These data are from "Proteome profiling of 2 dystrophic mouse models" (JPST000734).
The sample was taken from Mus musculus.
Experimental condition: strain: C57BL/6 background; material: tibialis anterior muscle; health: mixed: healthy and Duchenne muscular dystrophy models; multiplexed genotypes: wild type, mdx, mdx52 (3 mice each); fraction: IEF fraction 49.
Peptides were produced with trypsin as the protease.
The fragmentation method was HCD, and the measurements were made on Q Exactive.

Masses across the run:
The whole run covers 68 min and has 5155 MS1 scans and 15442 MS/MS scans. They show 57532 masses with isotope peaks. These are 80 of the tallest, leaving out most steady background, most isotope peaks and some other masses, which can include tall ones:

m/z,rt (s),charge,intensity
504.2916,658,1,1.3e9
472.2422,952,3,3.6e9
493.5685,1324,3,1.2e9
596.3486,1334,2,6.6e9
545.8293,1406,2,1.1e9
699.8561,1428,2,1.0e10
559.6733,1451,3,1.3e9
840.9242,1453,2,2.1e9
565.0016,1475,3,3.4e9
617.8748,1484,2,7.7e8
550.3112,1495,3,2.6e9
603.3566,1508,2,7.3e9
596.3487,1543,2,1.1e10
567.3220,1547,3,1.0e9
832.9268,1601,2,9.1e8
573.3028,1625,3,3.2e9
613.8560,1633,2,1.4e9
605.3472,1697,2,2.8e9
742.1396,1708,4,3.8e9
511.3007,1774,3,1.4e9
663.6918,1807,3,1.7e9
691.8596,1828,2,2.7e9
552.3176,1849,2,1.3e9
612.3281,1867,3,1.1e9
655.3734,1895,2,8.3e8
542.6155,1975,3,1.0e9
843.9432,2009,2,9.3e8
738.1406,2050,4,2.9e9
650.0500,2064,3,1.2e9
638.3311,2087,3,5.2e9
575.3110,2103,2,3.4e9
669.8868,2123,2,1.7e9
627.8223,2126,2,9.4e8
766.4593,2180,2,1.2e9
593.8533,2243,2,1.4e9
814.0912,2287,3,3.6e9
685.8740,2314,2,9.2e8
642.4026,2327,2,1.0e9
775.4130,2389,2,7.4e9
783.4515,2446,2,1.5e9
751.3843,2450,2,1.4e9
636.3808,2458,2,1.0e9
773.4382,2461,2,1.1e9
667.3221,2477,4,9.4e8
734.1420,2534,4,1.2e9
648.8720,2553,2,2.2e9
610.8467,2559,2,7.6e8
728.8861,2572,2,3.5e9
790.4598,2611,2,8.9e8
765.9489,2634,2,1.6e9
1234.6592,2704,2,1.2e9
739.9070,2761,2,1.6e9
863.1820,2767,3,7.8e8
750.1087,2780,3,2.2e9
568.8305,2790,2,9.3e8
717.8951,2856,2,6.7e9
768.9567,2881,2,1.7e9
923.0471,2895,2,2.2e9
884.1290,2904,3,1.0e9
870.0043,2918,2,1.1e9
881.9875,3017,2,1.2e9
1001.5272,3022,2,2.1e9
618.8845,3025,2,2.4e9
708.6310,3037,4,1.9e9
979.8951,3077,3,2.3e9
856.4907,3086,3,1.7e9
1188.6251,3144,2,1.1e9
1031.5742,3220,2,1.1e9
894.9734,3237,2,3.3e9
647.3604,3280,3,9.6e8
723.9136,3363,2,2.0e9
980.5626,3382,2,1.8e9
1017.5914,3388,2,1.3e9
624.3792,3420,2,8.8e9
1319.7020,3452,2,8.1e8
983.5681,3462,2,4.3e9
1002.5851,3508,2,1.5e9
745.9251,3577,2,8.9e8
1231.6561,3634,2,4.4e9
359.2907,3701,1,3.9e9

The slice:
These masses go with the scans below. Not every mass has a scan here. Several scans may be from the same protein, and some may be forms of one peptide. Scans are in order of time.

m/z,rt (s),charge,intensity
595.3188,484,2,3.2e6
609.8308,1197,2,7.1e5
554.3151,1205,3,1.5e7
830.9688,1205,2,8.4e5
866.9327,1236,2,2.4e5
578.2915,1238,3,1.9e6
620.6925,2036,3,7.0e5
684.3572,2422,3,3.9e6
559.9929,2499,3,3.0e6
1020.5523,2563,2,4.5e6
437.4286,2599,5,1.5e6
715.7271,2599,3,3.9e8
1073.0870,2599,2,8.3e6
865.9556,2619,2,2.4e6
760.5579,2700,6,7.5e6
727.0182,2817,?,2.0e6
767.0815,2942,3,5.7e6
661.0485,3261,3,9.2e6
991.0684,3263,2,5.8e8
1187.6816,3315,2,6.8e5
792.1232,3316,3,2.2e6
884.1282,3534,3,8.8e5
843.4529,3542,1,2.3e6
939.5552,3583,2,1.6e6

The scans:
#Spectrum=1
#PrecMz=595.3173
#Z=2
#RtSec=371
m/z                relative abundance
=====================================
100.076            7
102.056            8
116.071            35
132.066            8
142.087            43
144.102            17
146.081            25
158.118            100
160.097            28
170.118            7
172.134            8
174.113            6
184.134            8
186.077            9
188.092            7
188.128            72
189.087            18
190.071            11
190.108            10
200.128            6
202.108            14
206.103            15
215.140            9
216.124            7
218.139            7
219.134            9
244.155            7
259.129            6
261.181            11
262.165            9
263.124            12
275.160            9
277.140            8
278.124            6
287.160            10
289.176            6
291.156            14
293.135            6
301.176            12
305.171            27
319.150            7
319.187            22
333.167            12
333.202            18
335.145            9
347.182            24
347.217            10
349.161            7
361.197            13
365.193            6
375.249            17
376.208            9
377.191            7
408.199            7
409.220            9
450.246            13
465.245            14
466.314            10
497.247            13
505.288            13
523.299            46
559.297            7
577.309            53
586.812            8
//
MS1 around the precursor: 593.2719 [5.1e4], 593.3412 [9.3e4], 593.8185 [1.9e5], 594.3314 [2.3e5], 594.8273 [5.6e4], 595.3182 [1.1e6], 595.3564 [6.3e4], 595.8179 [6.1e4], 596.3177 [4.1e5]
Fragment annotation: no ion series assigned
Peptide call: not identified

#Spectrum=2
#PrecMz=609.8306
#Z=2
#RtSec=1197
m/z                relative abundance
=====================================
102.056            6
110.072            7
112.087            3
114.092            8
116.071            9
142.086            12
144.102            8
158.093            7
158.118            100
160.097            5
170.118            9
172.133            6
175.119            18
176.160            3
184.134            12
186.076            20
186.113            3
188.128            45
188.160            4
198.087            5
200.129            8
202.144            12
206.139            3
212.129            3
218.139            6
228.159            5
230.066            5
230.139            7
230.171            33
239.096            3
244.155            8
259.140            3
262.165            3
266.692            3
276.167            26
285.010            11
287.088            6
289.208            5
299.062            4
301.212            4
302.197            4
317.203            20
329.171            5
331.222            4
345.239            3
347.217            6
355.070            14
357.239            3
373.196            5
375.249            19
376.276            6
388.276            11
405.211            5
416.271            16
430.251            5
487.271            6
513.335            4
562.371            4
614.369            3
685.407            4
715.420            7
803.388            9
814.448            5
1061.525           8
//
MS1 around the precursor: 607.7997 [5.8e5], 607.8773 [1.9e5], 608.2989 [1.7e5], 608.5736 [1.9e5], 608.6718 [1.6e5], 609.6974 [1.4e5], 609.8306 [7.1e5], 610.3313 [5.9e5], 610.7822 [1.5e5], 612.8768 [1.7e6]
Fragment annotation: 175.119: y1 +R | 276.167: y2 +T | 405.211: y3 +E | 803.388: y7 | 317.203: b1 +[TMT6plex]-S | 416.271: b2 +V | 614.369: b4 +PT | 685.407: b5 +A | 814.448: b6 +E | 158.093: y1-NH3 | 259.140: y2-NH3 | 289.208: a1 | 388.276: a2 | 102.056: Imm-E | 112.087: Imm-R-NH3 | 230.171: cleaved tag
Peptide call: [TMT6plex]-SVPTAEETR, 0.99

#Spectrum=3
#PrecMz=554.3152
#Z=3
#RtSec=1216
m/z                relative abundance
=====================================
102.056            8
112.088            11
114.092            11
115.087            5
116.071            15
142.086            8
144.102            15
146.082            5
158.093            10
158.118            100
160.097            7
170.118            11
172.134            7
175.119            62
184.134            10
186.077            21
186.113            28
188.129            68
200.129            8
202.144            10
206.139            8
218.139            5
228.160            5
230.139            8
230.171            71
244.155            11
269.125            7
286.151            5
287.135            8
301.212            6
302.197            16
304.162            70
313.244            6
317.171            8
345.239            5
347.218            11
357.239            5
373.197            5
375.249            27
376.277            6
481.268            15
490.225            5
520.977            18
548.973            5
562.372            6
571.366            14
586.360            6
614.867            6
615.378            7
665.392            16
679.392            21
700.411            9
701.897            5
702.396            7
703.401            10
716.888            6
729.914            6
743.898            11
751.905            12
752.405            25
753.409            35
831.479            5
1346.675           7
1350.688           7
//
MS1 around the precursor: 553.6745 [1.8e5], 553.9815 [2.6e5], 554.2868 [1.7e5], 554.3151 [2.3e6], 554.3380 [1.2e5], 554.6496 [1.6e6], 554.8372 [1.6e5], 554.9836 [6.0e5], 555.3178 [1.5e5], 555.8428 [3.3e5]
Fragment annotation: 175.119: y1 +R | 304.162: y2 +E | 490.225: y4 +GE | 481.268: y6++ +NK[TMT6plex] | 571.366: b2 +[TMT6plex]-IK[Succinyl] | 700.411: b3 +E | 586.360: b5++ +NK[TMT6plex] | 614.867: b6++ +G | 679.392: b7++ +E | 158.093: y1-NH3 | 286.151: y2-H2O | 287.135: y2-NH3 | 102.056: Imm-E | 112.088: Imm-R-NH3 | 230.171: cleaved tag
Peptide call: [TMT6plex]-IK[Succinyl]ENK[TMT6plex]GEER, 0.90

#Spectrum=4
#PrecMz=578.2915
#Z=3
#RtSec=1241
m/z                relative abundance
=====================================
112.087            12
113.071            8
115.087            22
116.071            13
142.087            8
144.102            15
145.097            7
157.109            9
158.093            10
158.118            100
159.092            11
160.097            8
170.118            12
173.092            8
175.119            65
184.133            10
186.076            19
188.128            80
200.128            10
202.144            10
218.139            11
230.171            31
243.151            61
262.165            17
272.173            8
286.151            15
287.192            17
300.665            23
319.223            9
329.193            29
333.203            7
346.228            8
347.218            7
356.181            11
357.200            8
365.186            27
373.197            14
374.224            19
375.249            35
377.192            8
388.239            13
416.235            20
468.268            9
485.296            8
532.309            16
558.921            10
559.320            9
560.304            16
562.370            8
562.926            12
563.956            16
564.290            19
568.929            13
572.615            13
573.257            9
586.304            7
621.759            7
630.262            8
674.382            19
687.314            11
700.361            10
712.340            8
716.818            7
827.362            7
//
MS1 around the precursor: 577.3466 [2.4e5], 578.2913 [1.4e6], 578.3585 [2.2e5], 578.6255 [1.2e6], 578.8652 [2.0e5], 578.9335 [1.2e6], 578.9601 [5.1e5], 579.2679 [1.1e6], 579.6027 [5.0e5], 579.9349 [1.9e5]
Fragment annotation: 175.119: y1 +R | 272.173: y2 +P | 329.193: y3 +G | 485.296: y4 +R | 243.151: y4++ | 300.665: y5++ +D | 365.186: y6++ +E | 287.192: b1 +[TMT6plex]-G | 374.224: b2 +S | 560.304: b3 +W | 157.109: y1-H2O | 158.093: y1-NH3 | 468.268: y4-NH3 | 712.340: y6-NH3 | 356.181: y6-H2O++ | 827.362: y7-NH3 | 346.228: a2 | 532.309: a3 | 112.087: Imm-R-NH3 | 159.092: Imm-W | 230.171: cleaved tag
Peptide call: [TMT6plex]-GSWRTADEDRGPR via the M+1 peak, 0.90

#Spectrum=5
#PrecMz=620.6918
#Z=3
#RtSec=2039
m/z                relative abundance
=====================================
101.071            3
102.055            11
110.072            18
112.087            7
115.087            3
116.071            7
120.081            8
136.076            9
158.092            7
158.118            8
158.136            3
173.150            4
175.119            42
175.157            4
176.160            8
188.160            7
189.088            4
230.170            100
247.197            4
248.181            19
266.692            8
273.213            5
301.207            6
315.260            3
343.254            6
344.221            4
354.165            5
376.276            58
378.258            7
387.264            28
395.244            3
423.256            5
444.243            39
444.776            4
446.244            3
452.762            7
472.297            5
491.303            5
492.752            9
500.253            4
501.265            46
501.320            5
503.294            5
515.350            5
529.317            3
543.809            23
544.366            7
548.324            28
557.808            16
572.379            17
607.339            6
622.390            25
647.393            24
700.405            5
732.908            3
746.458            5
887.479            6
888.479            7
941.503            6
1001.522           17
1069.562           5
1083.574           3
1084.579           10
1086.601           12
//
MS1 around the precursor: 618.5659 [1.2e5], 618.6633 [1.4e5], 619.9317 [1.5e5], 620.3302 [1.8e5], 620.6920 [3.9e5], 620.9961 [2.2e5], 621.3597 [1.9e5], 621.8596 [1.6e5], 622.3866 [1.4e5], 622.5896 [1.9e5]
Fragment annotation: 376.276: y1 +K[TMT6plex] | 491.303: y2 +D | 548.324: y3 +G | 647.393: y4 +V | 746.458: y5 +V | 343.254: b1 +[TMT6plex]-L | 887.479: b6 | 444.243: b6++ | 1001.522: b7 +N | 501.265: b7++ | 557.808: b8++ +I | 607.339: b9++ +V | 492.752: b7-NH3++ | 315.260: a1 | 102.055: Imm-E | 112.087: Imm-R-NH3 | 230.170: cleaved tag
Peptide call: [TMT6plex]-LRSEGDNIVVGDK[TMT6plex], 0.99

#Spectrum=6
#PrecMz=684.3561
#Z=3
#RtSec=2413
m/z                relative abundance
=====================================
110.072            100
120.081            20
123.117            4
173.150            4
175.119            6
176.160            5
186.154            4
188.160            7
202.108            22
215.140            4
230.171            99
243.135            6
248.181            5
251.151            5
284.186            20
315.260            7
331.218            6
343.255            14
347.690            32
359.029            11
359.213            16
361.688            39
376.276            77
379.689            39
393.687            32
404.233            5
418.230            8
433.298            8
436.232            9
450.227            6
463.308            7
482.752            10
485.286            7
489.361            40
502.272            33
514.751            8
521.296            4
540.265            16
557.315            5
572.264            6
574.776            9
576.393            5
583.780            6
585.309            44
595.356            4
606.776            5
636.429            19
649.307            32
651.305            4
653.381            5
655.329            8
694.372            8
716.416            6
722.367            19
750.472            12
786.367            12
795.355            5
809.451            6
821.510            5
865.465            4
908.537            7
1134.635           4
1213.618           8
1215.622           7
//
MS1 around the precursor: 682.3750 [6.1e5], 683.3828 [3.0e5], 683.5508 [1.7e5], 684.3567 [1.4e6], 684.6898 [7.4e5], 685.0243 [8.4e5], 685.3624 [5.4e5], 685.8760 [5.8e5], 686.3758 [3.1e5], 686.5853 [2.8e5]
Fragment annotation: 376.276: y1 +K[TMT6plex] | 489.361: y2 +I | 636.429: y3 +F | 750.472: y4 +N | 821.510: y5 +A | 908.537: y6 +S | 359.213: b1 +[TMT6plex]-E | 502.272: b2 +E[Methyl] | 649.307: b3 +M[Oxidation] | 786.367: b4 +H | 393.687: b4++ | 450.227: b5++ +L | 514.751: b6++ +E | 572.264: b7++ +D | 585.309: b3-CH4SO | 722.367: b4-CH4SO | 606.776: b8-H2O++ | 331.218: a1 | 215.140: internal LE-CO | 243.135: internal LE | 251.151: internal HL | 110.072: Imm-H | 120.081: Imm-F | 230.171: cleaved tag
Peptide call: [TMT6plex]-EE[Methyl]M[Oxidation]HLEDSANFIK[TMT6plex], 0.90

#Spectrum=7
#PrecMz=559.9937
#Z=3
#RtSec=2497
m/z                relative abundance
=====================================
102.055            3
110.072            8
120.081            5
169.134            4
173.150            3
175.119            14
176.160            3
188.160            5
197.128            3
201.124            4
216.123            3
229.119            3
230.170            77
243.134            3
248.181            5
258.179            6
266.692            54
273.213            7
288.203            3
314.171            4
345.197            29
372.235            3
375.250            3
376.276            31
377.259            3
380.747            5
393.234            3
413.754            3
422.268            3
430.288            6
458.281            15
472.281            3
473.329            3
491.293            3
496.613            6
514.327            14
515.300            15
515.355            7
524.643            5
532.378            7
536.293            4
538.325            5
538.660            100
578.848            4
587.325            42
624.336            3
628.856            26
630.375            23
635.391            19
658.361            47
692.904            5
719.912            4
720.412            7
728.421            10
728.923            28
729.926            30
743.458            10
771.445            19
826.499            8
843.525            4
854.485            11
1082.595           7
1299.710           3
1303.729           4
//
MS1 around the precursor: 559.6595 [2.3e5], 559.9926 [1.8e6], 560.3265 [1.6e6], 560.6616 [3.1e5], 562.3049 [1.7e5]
Fragment annotation: no ion series assigned
Peptide call: not identified

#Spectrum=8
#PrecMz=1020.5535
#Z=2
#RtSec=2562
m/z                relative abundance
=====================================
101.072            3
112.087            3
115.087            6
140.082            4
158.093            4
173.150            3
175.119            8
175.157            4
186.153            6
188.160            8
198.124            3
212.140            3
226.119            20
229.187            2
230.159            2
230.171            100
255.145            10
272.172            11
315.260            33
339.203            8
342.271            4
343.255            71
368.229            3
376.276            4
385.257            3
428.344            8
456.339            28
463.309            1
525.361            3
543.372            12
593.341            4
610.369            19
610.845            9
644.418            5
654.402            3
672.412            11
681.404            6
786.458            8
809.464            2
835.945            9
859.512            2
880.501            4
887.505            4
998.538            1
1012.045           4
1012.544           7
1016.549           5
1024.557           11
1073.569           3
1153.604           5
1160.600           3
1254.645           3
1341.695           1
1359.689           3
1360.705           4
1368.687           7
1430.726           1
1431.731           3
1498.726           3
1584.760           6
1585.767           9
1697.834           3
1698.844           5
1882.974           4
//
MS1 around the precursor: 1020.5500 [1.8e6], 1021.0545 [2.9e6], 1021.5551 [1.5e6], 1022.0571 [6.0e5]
Fragment annotation: 175.119: y1 +R | 272.172: y2 +P | 385.257: y3 +L | 610.369: y5 +PQ | 681.404: y6 +A | 809.464: y7 +Q | 880.501: y8 +A | 1024.557: y10 +GS | 1153.604: y11 +E | 1254.645: y12 +T | 1368.687: y13 +N | 1584.760: y15 +SE | 1697.834: y16 +I | 343.255: b1 +[TMT6plex]-L | 456.339: b2 +I | 543.372: b3 +S | 672.412: b4 +E | 786.458: b5 +N | 887.505: b6 +T | 1016.549: b7 +E | 1073.569: b8 +G | 1160.600: b9 +S | 1359.689: b11 +AQ | 1430.726: b12 +A | 158.093: y1-NH3 | 255.145: y2-NH3 | 368.229: y3-NH3 | 593.341: y5-NH3 | 525.361: b3-H2O | 654.402: b4-H2O | 998.538: b7-H2O | 1341.695: b11-H2O | 315.260: a1 | 428.344: a2 | 644.418: a4 | 859.512: a6 | 1012.045: precursor-NH3++ | 198.124: internal PQ-CO | 226.119: internal PQ | 339.203: internal PQL | 101.072: Imm-Q | 112.087: Imm-R-NH3 | 230.171: cleaved tag | 1012.544: precursor-NH3++ 13C | 1585.767: y15 13C | 1698.844: y16 13C
Peptide call: [TMT6plex]-LISENTEGSAQAPQLPR, 0.99

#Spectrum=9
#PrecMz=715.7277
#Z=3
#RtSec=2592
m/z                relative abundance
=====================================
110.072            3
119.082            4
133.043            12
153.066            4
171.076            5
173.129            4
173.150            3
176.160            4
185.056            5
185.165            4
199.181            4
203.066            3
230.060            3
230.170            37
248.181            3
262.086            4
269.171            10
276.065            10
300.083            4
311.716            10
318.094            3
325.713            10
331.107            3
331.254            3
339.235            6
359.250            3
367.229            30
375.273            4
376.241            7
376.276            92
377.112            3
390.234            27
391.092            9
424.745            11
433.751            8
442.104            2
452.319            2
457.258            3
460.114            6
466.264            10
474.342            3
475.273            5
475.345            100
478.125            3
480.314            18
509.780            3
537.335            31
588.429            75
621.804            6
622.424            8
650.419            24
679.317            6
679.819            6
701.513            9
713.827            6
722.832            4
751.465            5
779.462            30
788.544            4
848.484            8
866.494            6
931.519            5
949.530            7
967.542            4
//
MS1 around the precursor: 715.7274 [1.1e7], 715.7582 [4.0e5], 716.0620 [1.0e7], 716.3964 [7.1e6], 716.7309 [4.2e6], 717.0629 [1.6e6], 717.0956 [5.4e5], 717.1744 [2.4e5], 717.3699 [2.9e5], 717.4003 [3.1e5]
Fragment annotation: 376.276: y1 +K[TMT6plex] | 475.345: y2 +V | 588.429: y3 +I | 701.513: y4 +I | 788.544: y5 +S | 367.229: b1 +[TMT6plex]-H | 480.314: b2 +L | 537.335: b3 +G | 269.171: b3++ | 650.419: b4 +L | 325.713: b4++ | 779.462: b5 +E | 390.234: b5++ | 866.494: b6 +S | 433.751: b6++ | 967.542: b7 +T | 621.804: b9++ +C[Carbamidomethyl]D | 679.317: b10++ +D | 722.832: b11++ +S | 359.250: y1-NH3 | 848.484: b6-H2O | 424.745: b6-H2O++ | 949.530: b7-H2O | 475.273: b7-H2O++ | 713.827: b11-H2O++ | 339.235: a1 | 452.319: a2 | 622.424: a4 | 751.465: a5 | 185.056: internal DS-H2O | 203.066: internal DS | 262.086: internal TC[Carbamidomethyl] | 276.065: internal C[Carbamidomethyl]D | 300.083: internal DDS-H2O | 318.094: internal DDS | 377.112: internal TC[Carbamidomethyl]D | 391.092: internal C[Carbamidomethyl]DD | 478.125: internal C[Carbamidomethyl]DDS | 110.072: Imm-H | 133.043: Imm-C(cam) | 230.170: cleaved tag | 679.819: b10++ 13C
Peptide call: [TMT6plex]-HLGLESTC[Carbamidomethyl]DDSIIVK[TMT6plex], 0.99

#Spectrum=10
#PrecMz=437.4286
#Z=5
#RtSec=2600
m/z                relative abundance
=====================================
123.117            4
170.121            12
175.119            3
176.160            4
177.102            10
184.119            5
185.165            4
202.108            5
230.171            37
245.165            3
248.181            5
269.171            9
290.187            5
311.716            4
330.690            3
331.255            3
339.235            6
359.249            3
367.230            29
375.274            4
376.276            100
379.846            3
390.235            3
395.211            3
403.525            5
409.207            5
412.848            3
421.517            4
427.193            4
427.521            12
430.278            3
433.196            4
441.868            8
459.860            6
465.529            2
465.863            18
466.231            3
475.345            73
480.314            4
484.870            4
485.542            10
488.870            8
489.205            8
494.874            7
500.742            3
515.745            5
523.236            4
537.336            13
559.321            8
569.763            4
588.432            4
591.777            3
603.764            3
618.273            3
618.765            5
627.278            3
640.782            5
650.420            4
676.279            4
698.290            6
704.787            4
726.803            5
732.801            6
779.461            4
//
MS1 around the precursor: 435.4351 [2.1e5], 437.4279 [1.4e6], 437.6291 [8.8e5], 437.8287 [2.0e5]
Relative to scan 9, this peptide measures about 37.95 Da heavier. Shared peaks include scan 9's b3, b3++, b4, b5, b5++, y1, y2 and y3. Moved by the same mass, divided by the ion's charge: scan 9's b9++ to 640.782, b10++ to 698.290.
Fragment annotation: 376.276: y1 +K[TMT6plex] | 475.345: y2 +V | 588.432: y3 +I | 367.230: b1 +[TMT6plex]-H | 184.119: b1++ | 480.314: b2 +L | 537.336: b3 +G | 269.171: b3++ | 650.420: b4 +L | 779.461: b5 +E | 390.235: b5++ | 640.782: b9++ | 698.290: b10++ +D | 359.249: y1-NH3 | 732.801: b11-H2O++ | 339.235: a1 | 230.171: cleaved tag
Peptide call: [TMT6plex]-HLGLESTC[Carbamidomethyl]DDSIIVK[TMT6plex] with a calcium ion in place of two protons (+37.947 Da); the site is not settled, 0.90

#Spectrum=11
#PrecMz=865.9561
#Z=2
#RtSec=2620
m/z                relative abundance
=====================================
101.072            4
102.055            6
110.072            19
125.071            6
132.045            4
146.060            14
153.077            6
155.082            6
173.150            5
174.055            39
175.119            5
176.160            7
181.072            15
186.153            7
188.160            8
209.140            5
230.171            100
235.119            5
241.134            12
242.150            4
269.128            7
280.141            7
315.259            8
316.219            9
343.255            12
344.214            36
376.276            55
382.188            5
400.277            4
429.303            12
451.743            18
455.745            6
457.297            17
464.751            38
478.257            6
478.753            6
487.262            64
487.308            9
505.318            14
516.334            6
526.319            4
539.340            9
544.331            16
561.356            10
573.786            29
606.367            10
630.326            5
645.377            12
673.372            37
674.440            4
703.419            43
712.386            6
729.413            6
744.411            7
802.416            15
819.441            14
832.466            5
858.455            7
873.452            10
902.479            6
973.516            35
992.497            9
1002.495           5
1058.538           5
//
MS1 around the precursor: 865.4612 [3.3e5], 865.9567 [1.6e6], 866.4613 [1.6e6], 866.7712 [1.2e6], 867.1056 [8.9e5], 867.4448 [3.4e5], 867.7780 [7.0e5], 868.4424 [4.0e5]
Fragment annotation: 376.276: y1 +K[TMT6plex] | 539.340: y2 +Y | 729.413: y3 +W[Trp->Kynurenin] | 858.455: y4 +E | 1058.538: y6 +AE | 344.214: b1 +[TMT6plex]-N | 457.297: b2 +I | 544.331: b3 +S | 673.372: b4 +E | 744.411: b5 +A | 873.452: b6 +E | 1002.495: b7 +E | 712.386: y3-NH3 | 526.319: b3-H2O | 316.219: a1 | 429.303: a2 | 516.334: a3 | 645.377: a4 | 102.055: Imm-E | 230.171: cleaved tag
Peptide call: [TMT6plex]-NISEAEEW[Trp->Kynurenin]YK[TMT6plex], 0.90

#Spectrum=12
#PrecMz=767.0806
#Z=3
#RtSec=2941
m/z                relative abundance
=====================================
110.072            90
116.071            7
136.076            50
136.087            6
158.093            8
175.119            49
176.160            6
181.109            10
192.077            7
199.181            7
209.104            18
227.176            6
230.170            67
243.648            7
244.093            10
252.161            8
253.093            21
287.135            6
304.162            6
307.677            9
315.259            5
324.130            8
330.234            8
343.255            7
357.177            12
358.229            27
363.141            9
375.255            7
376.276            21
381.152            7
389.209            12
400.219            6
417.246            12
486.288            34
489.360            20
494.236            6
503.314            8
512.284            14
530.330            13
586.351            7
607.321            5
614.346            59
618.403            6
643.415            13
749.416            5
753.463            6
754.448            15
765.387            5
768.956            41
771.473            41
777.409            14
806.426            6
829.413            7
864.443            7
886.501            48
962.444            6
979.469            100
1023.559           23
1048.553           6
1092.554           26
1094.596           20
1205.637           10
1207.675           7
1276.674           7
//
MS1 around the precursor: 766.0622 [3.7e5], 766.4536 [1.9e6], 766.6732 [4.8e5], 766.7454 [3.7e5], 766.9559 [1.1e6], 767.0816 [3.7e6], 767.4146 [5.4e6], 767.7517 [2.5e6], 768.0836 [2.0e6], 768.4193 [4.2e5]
Fragment annotation: 175.119: y1 +R | 304.162: y2 +E | 417.246: y3 +L | 530.330: y4 +L | 643.415: y5 +L | 771.473: y6 +Q | 886.501: y7 +D | 1023.559: y8 +H | 512.284: y8++ | 1094.596: y9 +A | 1207.675: y10 +L | 358.229: b1 +[TMT6plex]-Q | 486.288: b2 +Q | 614.346: b3 +Q | 777.409: b4 +Y | 864.443: b5 +S | 979.469: b6 +D | 1092.554: b7 +L | 1205.637: b8 +L | 1276.674: b9 +A | 158.093: y1-NH3 | 287.135: y2-NH3 | 400.219: y3-NH3 | 753.463: y6-H2O | 754.448: y6-NH3 | 962.444: b6-NH3 | 330.234: a1 | 586.351: a3 | 749.416: a4 | 181.109: internal AH-CO | 199.181: internal LL-CO | 209.104: internal AH | 227.176: internal LL | 244.093: internal DQ | 253.093: internal HD | 324.130: internal AHD | 357.177: internal DQL | 381.152: internal HDQ | 494.236: internal HDQL | 110.072: Imm-H | 136.076: Imm-Y | 230.170: cleaved tag
Peptide call: [TMT6plex]-QQQYSDLLAHDQLLLER, 0.99

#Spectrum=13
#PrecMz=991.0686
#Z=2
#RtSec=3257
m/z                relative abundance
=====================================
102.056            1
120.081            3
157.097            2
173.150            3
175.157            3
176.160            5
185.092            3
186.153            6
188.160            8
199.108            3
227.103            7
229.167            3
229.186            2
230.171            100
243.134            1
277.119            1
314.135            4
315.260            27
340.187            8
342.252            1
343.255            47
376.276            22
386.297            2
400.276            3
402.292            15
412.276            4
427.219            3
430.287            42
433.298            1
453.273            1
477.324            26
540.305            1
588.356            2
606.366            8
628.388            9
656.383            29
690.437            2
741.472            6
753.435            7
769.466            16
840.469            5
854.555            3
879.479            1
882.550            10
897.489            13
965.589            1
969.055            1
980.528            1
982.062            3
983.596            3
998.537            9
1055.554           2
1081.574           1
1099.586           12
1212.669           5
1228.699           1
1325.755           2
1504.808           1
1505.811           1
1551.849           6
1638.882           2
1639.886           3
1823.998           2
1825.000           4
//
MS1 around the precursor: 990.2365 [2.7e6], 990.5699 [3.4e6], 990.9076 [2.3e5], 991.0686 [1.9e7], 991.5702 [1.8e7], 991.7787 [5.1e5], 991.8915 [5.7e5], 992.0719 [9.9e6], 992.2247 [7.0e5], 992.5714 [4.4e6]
Fragment annotation: 376.276: y1 +K[TMT6plex] | 477.324: y2 +T | 606.366: y3 +E | 753.435: y4 +F | 840.469: y5 +S | 897.489: y6 +G | 998.537: y7 +T | 1099.586: y8 +T | 1212.669: y9 +L | 1325.755: y10 +L | 1551.849: y12 +PE | 1638.882: y13 +S | 343.255: b1 +[TMT6plex]-L | 430.287: b2 +S | 656.383: b4 +PE | 769.466: b5 +L | 882.550: b6 +L | 983.596: b7 +T | 1228.699: b10 +TGS | 1504.808: b12 +FE | 588.356: y3-H2O | 879.479: y6-H2O | 980.528: y7-H2O | 1081.574: y8-H2O | 412.276: b2-H2O | 965.589: b7-H2O | 315.260: a1 | 402.292: a2 | 628.388: a4 | 741.472: a5 | 854.555: a6 | 982.062: precursor-H2O++ | 157.097: internal SP-CO | 185.092: internal SP | 199.108: internal PE-CO | 227.103: internal PE | 243.134: internal EL | 277.119: internal FE | 314.135: internal SPE | 340.187: internal PEL | 427.219: internal SPEL | 453.273: internal PELL | 102.056: Imm-E | 120.081: Imm-F | 230.171: cleaved tag | 1505.811: b12 13C | 1639.886: y13 13C
Peptide call: [TMT6plex]-LSPELLTTGSFETK[TMT6plex], 0.99

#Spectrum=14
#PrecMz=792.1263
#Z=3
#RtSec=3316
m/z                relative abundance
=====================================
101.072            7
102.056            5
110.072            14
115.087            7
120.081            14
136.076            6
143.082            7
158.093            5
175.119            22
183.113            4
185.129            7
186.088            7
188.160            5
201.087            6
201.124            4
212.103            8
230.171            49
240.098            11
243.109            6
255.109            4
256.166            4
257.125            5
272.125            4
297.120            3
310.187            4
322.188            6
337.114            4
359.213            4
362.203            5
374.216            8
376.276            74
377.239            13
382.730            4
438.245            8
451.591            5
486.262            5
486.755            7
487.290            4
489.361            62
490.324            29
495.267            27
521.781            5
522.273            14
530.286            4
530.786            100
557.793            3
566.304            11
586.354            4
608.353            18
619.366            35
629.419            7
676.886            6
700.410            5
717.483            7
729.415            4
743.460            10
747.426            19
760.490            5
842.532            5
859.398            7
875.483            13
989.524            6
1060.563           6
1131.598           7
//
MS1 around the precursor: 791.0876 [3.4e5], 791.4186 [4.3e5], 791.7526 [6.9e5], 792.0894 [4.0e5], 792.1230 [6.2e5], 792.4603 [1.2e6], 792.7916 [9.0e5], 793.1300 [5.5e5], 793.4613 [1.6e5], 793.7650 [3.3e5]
Fragment annotation: 376.276: y1 +K[TMT6plex] | 489.361: y2 +L | 760.490: y4 +N[Deamidated]R | 377.239: b1 +[TMT6plex]-F | 490.324: b2 +L | 619.366: b3 +E | 747.426: b4 +Q | 875.483: b5 +Q | 989.524: b6 +N | 1060.563: b7 +A | 1131.598: b8 +A | 743.460: y4-NH3 | 842.532: y5-NH3 | 729.415: b4-H2O | 256.166: internal AAL | 257.125: internal NAA | 272.125: internal AAE | 101.072: Imm-Q | 102.056: Imm-E | 120.081: Imm-F | 230.171: cleaved tag
Peptide call: [TMT6plex]-FLEQQNAALAAEVN[Deamidated]RLK[TMT6plex], 0.85

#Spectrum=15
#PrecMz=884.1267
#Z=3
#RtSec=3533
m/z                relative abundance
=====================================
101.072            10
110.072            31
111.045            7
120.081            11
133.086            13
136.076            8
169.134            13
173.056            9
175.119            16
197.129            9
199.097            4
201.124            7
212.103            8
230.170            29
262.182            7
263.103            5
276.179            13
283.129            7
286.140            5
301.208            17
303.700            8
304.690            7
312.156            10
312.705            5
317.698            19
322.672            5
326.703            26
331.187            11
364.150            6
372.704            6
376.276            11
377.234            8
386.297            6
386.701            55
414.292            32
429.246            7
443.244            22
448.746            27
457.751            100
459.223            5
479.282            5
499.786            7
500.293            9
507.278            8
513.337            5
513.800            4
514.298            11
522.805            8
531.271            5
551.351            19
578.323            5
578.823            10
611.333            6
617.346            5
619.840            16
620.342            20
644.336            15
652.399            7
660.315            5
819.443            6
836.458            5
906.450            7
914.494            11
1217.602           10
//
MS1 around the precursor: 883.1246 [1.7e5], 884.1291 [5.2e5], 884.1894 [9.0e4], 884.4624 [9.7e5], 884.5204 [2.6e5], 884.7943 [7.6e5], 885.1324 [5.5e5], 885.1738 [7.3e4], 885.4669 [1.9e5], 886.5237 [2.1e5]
Fragment annotation: 175.119: y1 +R | 301.208: b1 +[TMT6plex]-A | 414.292: b2 +I | 551.351: b3 +H | 276.179: b3++ | 652.399: b4 +T | 326.703: b4++ | 914.494: b6 +FD | 457.751: b6++ | 514.298: b7++ +L | 578.323: b8++ +Q | 531.271: y4-CH4SO | 660.315: y5-CH4SO | 906.450: y7-CH4SO | 1217.602: y10-CH4SO | 317.698: b4-H2O++ | 448.746: b6-H2O++ | 619.840: b9-H2O++ | 386.297: a2 | 169.134: internal PV-CO | 197.129: internal PV | 263.103: internal FD | 312.156: internal PVD | 364.150: internal TFD | 459.223: internal PVDF | 101.072: Imm-Q | 110.072: Imm-H | 120.081: Imm-F | 230.170: cleaved tag | 620.342: b9-H2O++ 13C
Peptide call: [TMT6plex]-AIHTFDLQTLPVDFVEC[Carbamidomethyl]LM[Oxidation]R, 0.90

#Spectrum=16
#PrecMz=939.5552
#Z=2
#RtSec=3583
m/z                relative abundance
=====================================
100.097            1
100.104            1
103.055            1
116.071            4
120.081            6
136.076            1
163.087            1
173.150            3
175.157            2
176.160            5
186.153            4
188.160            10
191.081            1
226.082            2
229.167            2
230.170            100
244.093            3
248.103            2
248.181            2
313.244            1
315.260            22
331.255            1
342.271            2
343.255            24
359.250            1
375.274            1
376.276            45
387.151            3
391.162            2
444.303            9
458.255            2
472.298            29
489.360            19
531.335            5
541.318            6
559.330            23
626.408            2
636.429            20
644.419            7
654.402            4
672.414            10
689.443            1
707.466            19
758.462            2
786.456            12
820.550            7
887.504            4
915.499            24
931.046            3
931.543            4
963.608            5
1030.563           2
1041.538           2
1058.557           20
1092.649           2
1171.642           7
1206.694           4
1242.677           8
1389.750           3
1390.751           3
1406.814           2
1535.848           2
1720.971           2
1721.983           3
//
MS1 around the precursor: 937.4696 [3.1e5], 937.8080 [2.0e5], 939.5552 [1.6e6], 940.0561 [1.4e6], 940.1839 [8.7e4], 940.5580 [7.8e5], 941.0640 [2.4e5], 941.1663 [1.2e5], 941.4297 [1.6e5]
Fragment annotation: 376.276: y1 +K[TMT6plex] | 489.360: y2 +L | 636.429: y3 +F | 707.466: y4 +A | 820.550: y5 +I | 963.608: y6 +E[Methyl] | 1092.649: y7 +E | 1206.694: y8 +N | 1406.814: y10 +SL | 1535.848: y11 +E | 343.255: b1 +[TMT6plex]-I | 472.298: b2 +E | 559.330: b3 +S | 672.414: b4 +L | 786.456: b5 +N | 915.499: b6 +E | 1058.557: b7 +E[Methyl] | 1171.642: b8 +I | 1242.677: b9 +A | 1389.750: b10 +F | 359.250: y1-NH3 | 541.318: b3-H2O | 654.402: b4-H2O | 1041.538: b7-NH3 | 315.260: a1 | 444.303: a2 | 531.335: a3 | 644.419: a4 | 758.462: a5 | 887.504: a6 | 1030.563: a7 | 931.046: precursor-NH3++ | 226.082: internal NE-H2O | 244.093: internal NE | 387.151: internal NEE[Methyl] | 120.081: Imm-F | 230.170: cleaved tag | 931.543: precursor-NH3++ 13C | 1390.751: b10 13C
Peptide call: [TMT6plex]-IESLNEE[Methyl]IAFLK[TMT6plex], 0.90

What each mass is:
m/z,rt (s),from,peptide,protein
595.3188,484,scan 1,unknown,-
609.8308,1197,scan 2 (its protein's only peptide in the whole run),[TMT6plex]-SVPTAEETR,Serpinf2 (rests on one peptide)
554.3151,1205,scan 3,[TMT6plex]-IK[Succinyl]ENK[TMT6plex]GEER,Hk2
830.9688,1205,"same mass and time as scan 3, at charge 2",[TMT6plex]-IK[Succinyl]ENK[TMT6plex]GEER,Hk2
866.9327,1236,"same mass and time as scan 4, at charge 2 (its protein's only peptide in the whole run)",[TMT6plex]-GSWRTADEDRGPR via the M+1 peak,Eif3a (rests on one peptide)
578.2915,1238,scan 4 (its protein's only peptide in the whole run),[TMT6plex]-GSWRTADEDRGPR via the M+1 peak,Eif3a (rests on one peptide)
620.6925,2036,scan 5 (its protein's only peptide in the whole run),[TMT6plex]-LRSEGDNIVVGDK[TMT6plex],Itpr2 (rests on one peptide)
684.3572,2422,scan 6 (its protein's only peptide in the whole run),[TMT6plex]-EE[Methyl]M[Oxidation]HLEDSANFIK[TMT6plex],Atp2a2 (rests on one peptide)
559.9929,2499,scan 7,unknown,-
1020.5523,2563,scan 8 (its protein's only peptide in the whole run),[TMT6plex]-LISENTEGSAQAPQLPR,Map4k5 (rests on one peptide)
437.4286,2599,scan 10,[TMT6plex]-HLGLESTC[Carbamidomethyl]DDSIIVK[TMT6plex] with a calcium ion in place of two protons (+37.947 Da); the site is not settled,Hk2
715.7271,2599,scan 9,[TMT6plex]-HLGLESTC[Carbamidomethyl]DDSIIVK[TMT6plex],Hk2
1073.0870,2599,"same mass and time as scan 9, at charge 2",[TMT6plex]-HLGLESTC[Carbamidomethyl]DDSIIVK[TMT6plex],Hk2
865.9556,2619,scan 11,[TMT6plex]-NISEAEEW[Trp->Kynurenin]YK[TMT6plex],Des
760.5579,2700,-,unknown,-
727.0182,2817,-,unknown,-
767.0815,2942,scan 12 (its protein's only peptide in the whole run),[TMT6plex]-QQQYSDLLAHDQLLLER,Inpp5d (rests on one peptide)
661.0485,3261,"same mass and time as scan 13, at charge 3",[TMT6plex]-LSPELLTTGSFETK[TMT6plex],Hk2
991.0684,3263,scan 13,[TMT6plex]-LSPELLTTGSFETK[TMT6plex],Hk2
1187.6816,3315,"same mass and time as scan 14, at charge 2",[TMT6plex]-FLEQQNAALAAEVN[Deamidated]RLK[TMT6plex],Des
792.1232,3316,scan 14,[TMT6plex]-FLEQQNAALAAEVN[Deamidated]RLK[TMT6plex],Des
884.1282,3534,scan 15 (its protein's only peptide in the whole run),[TMT6plex]-AIHTFDLQTLPVDFVEC[Carbamidomethyl]LM[Oxidation]R,Fmnl3 (rests on one peptide)
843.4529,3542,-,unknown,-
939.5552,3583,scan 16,[TMT6plex]-IESLNEE[Methyl]IAFLK[TMT6plex],Des

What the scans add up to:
- Scans 3, 9, 10 and 13: 3 peptides of Hexokinase-2 (Hk2, O08528). These scans cover residues 324-337, 397-405 and 806-820 of its 917 residues.
- Scans 11, 14 and 16: 3 peptides of Desmin (Des, P31001). These scans cover residues 127-143, 228-239 and 287-296 of its 469 residues.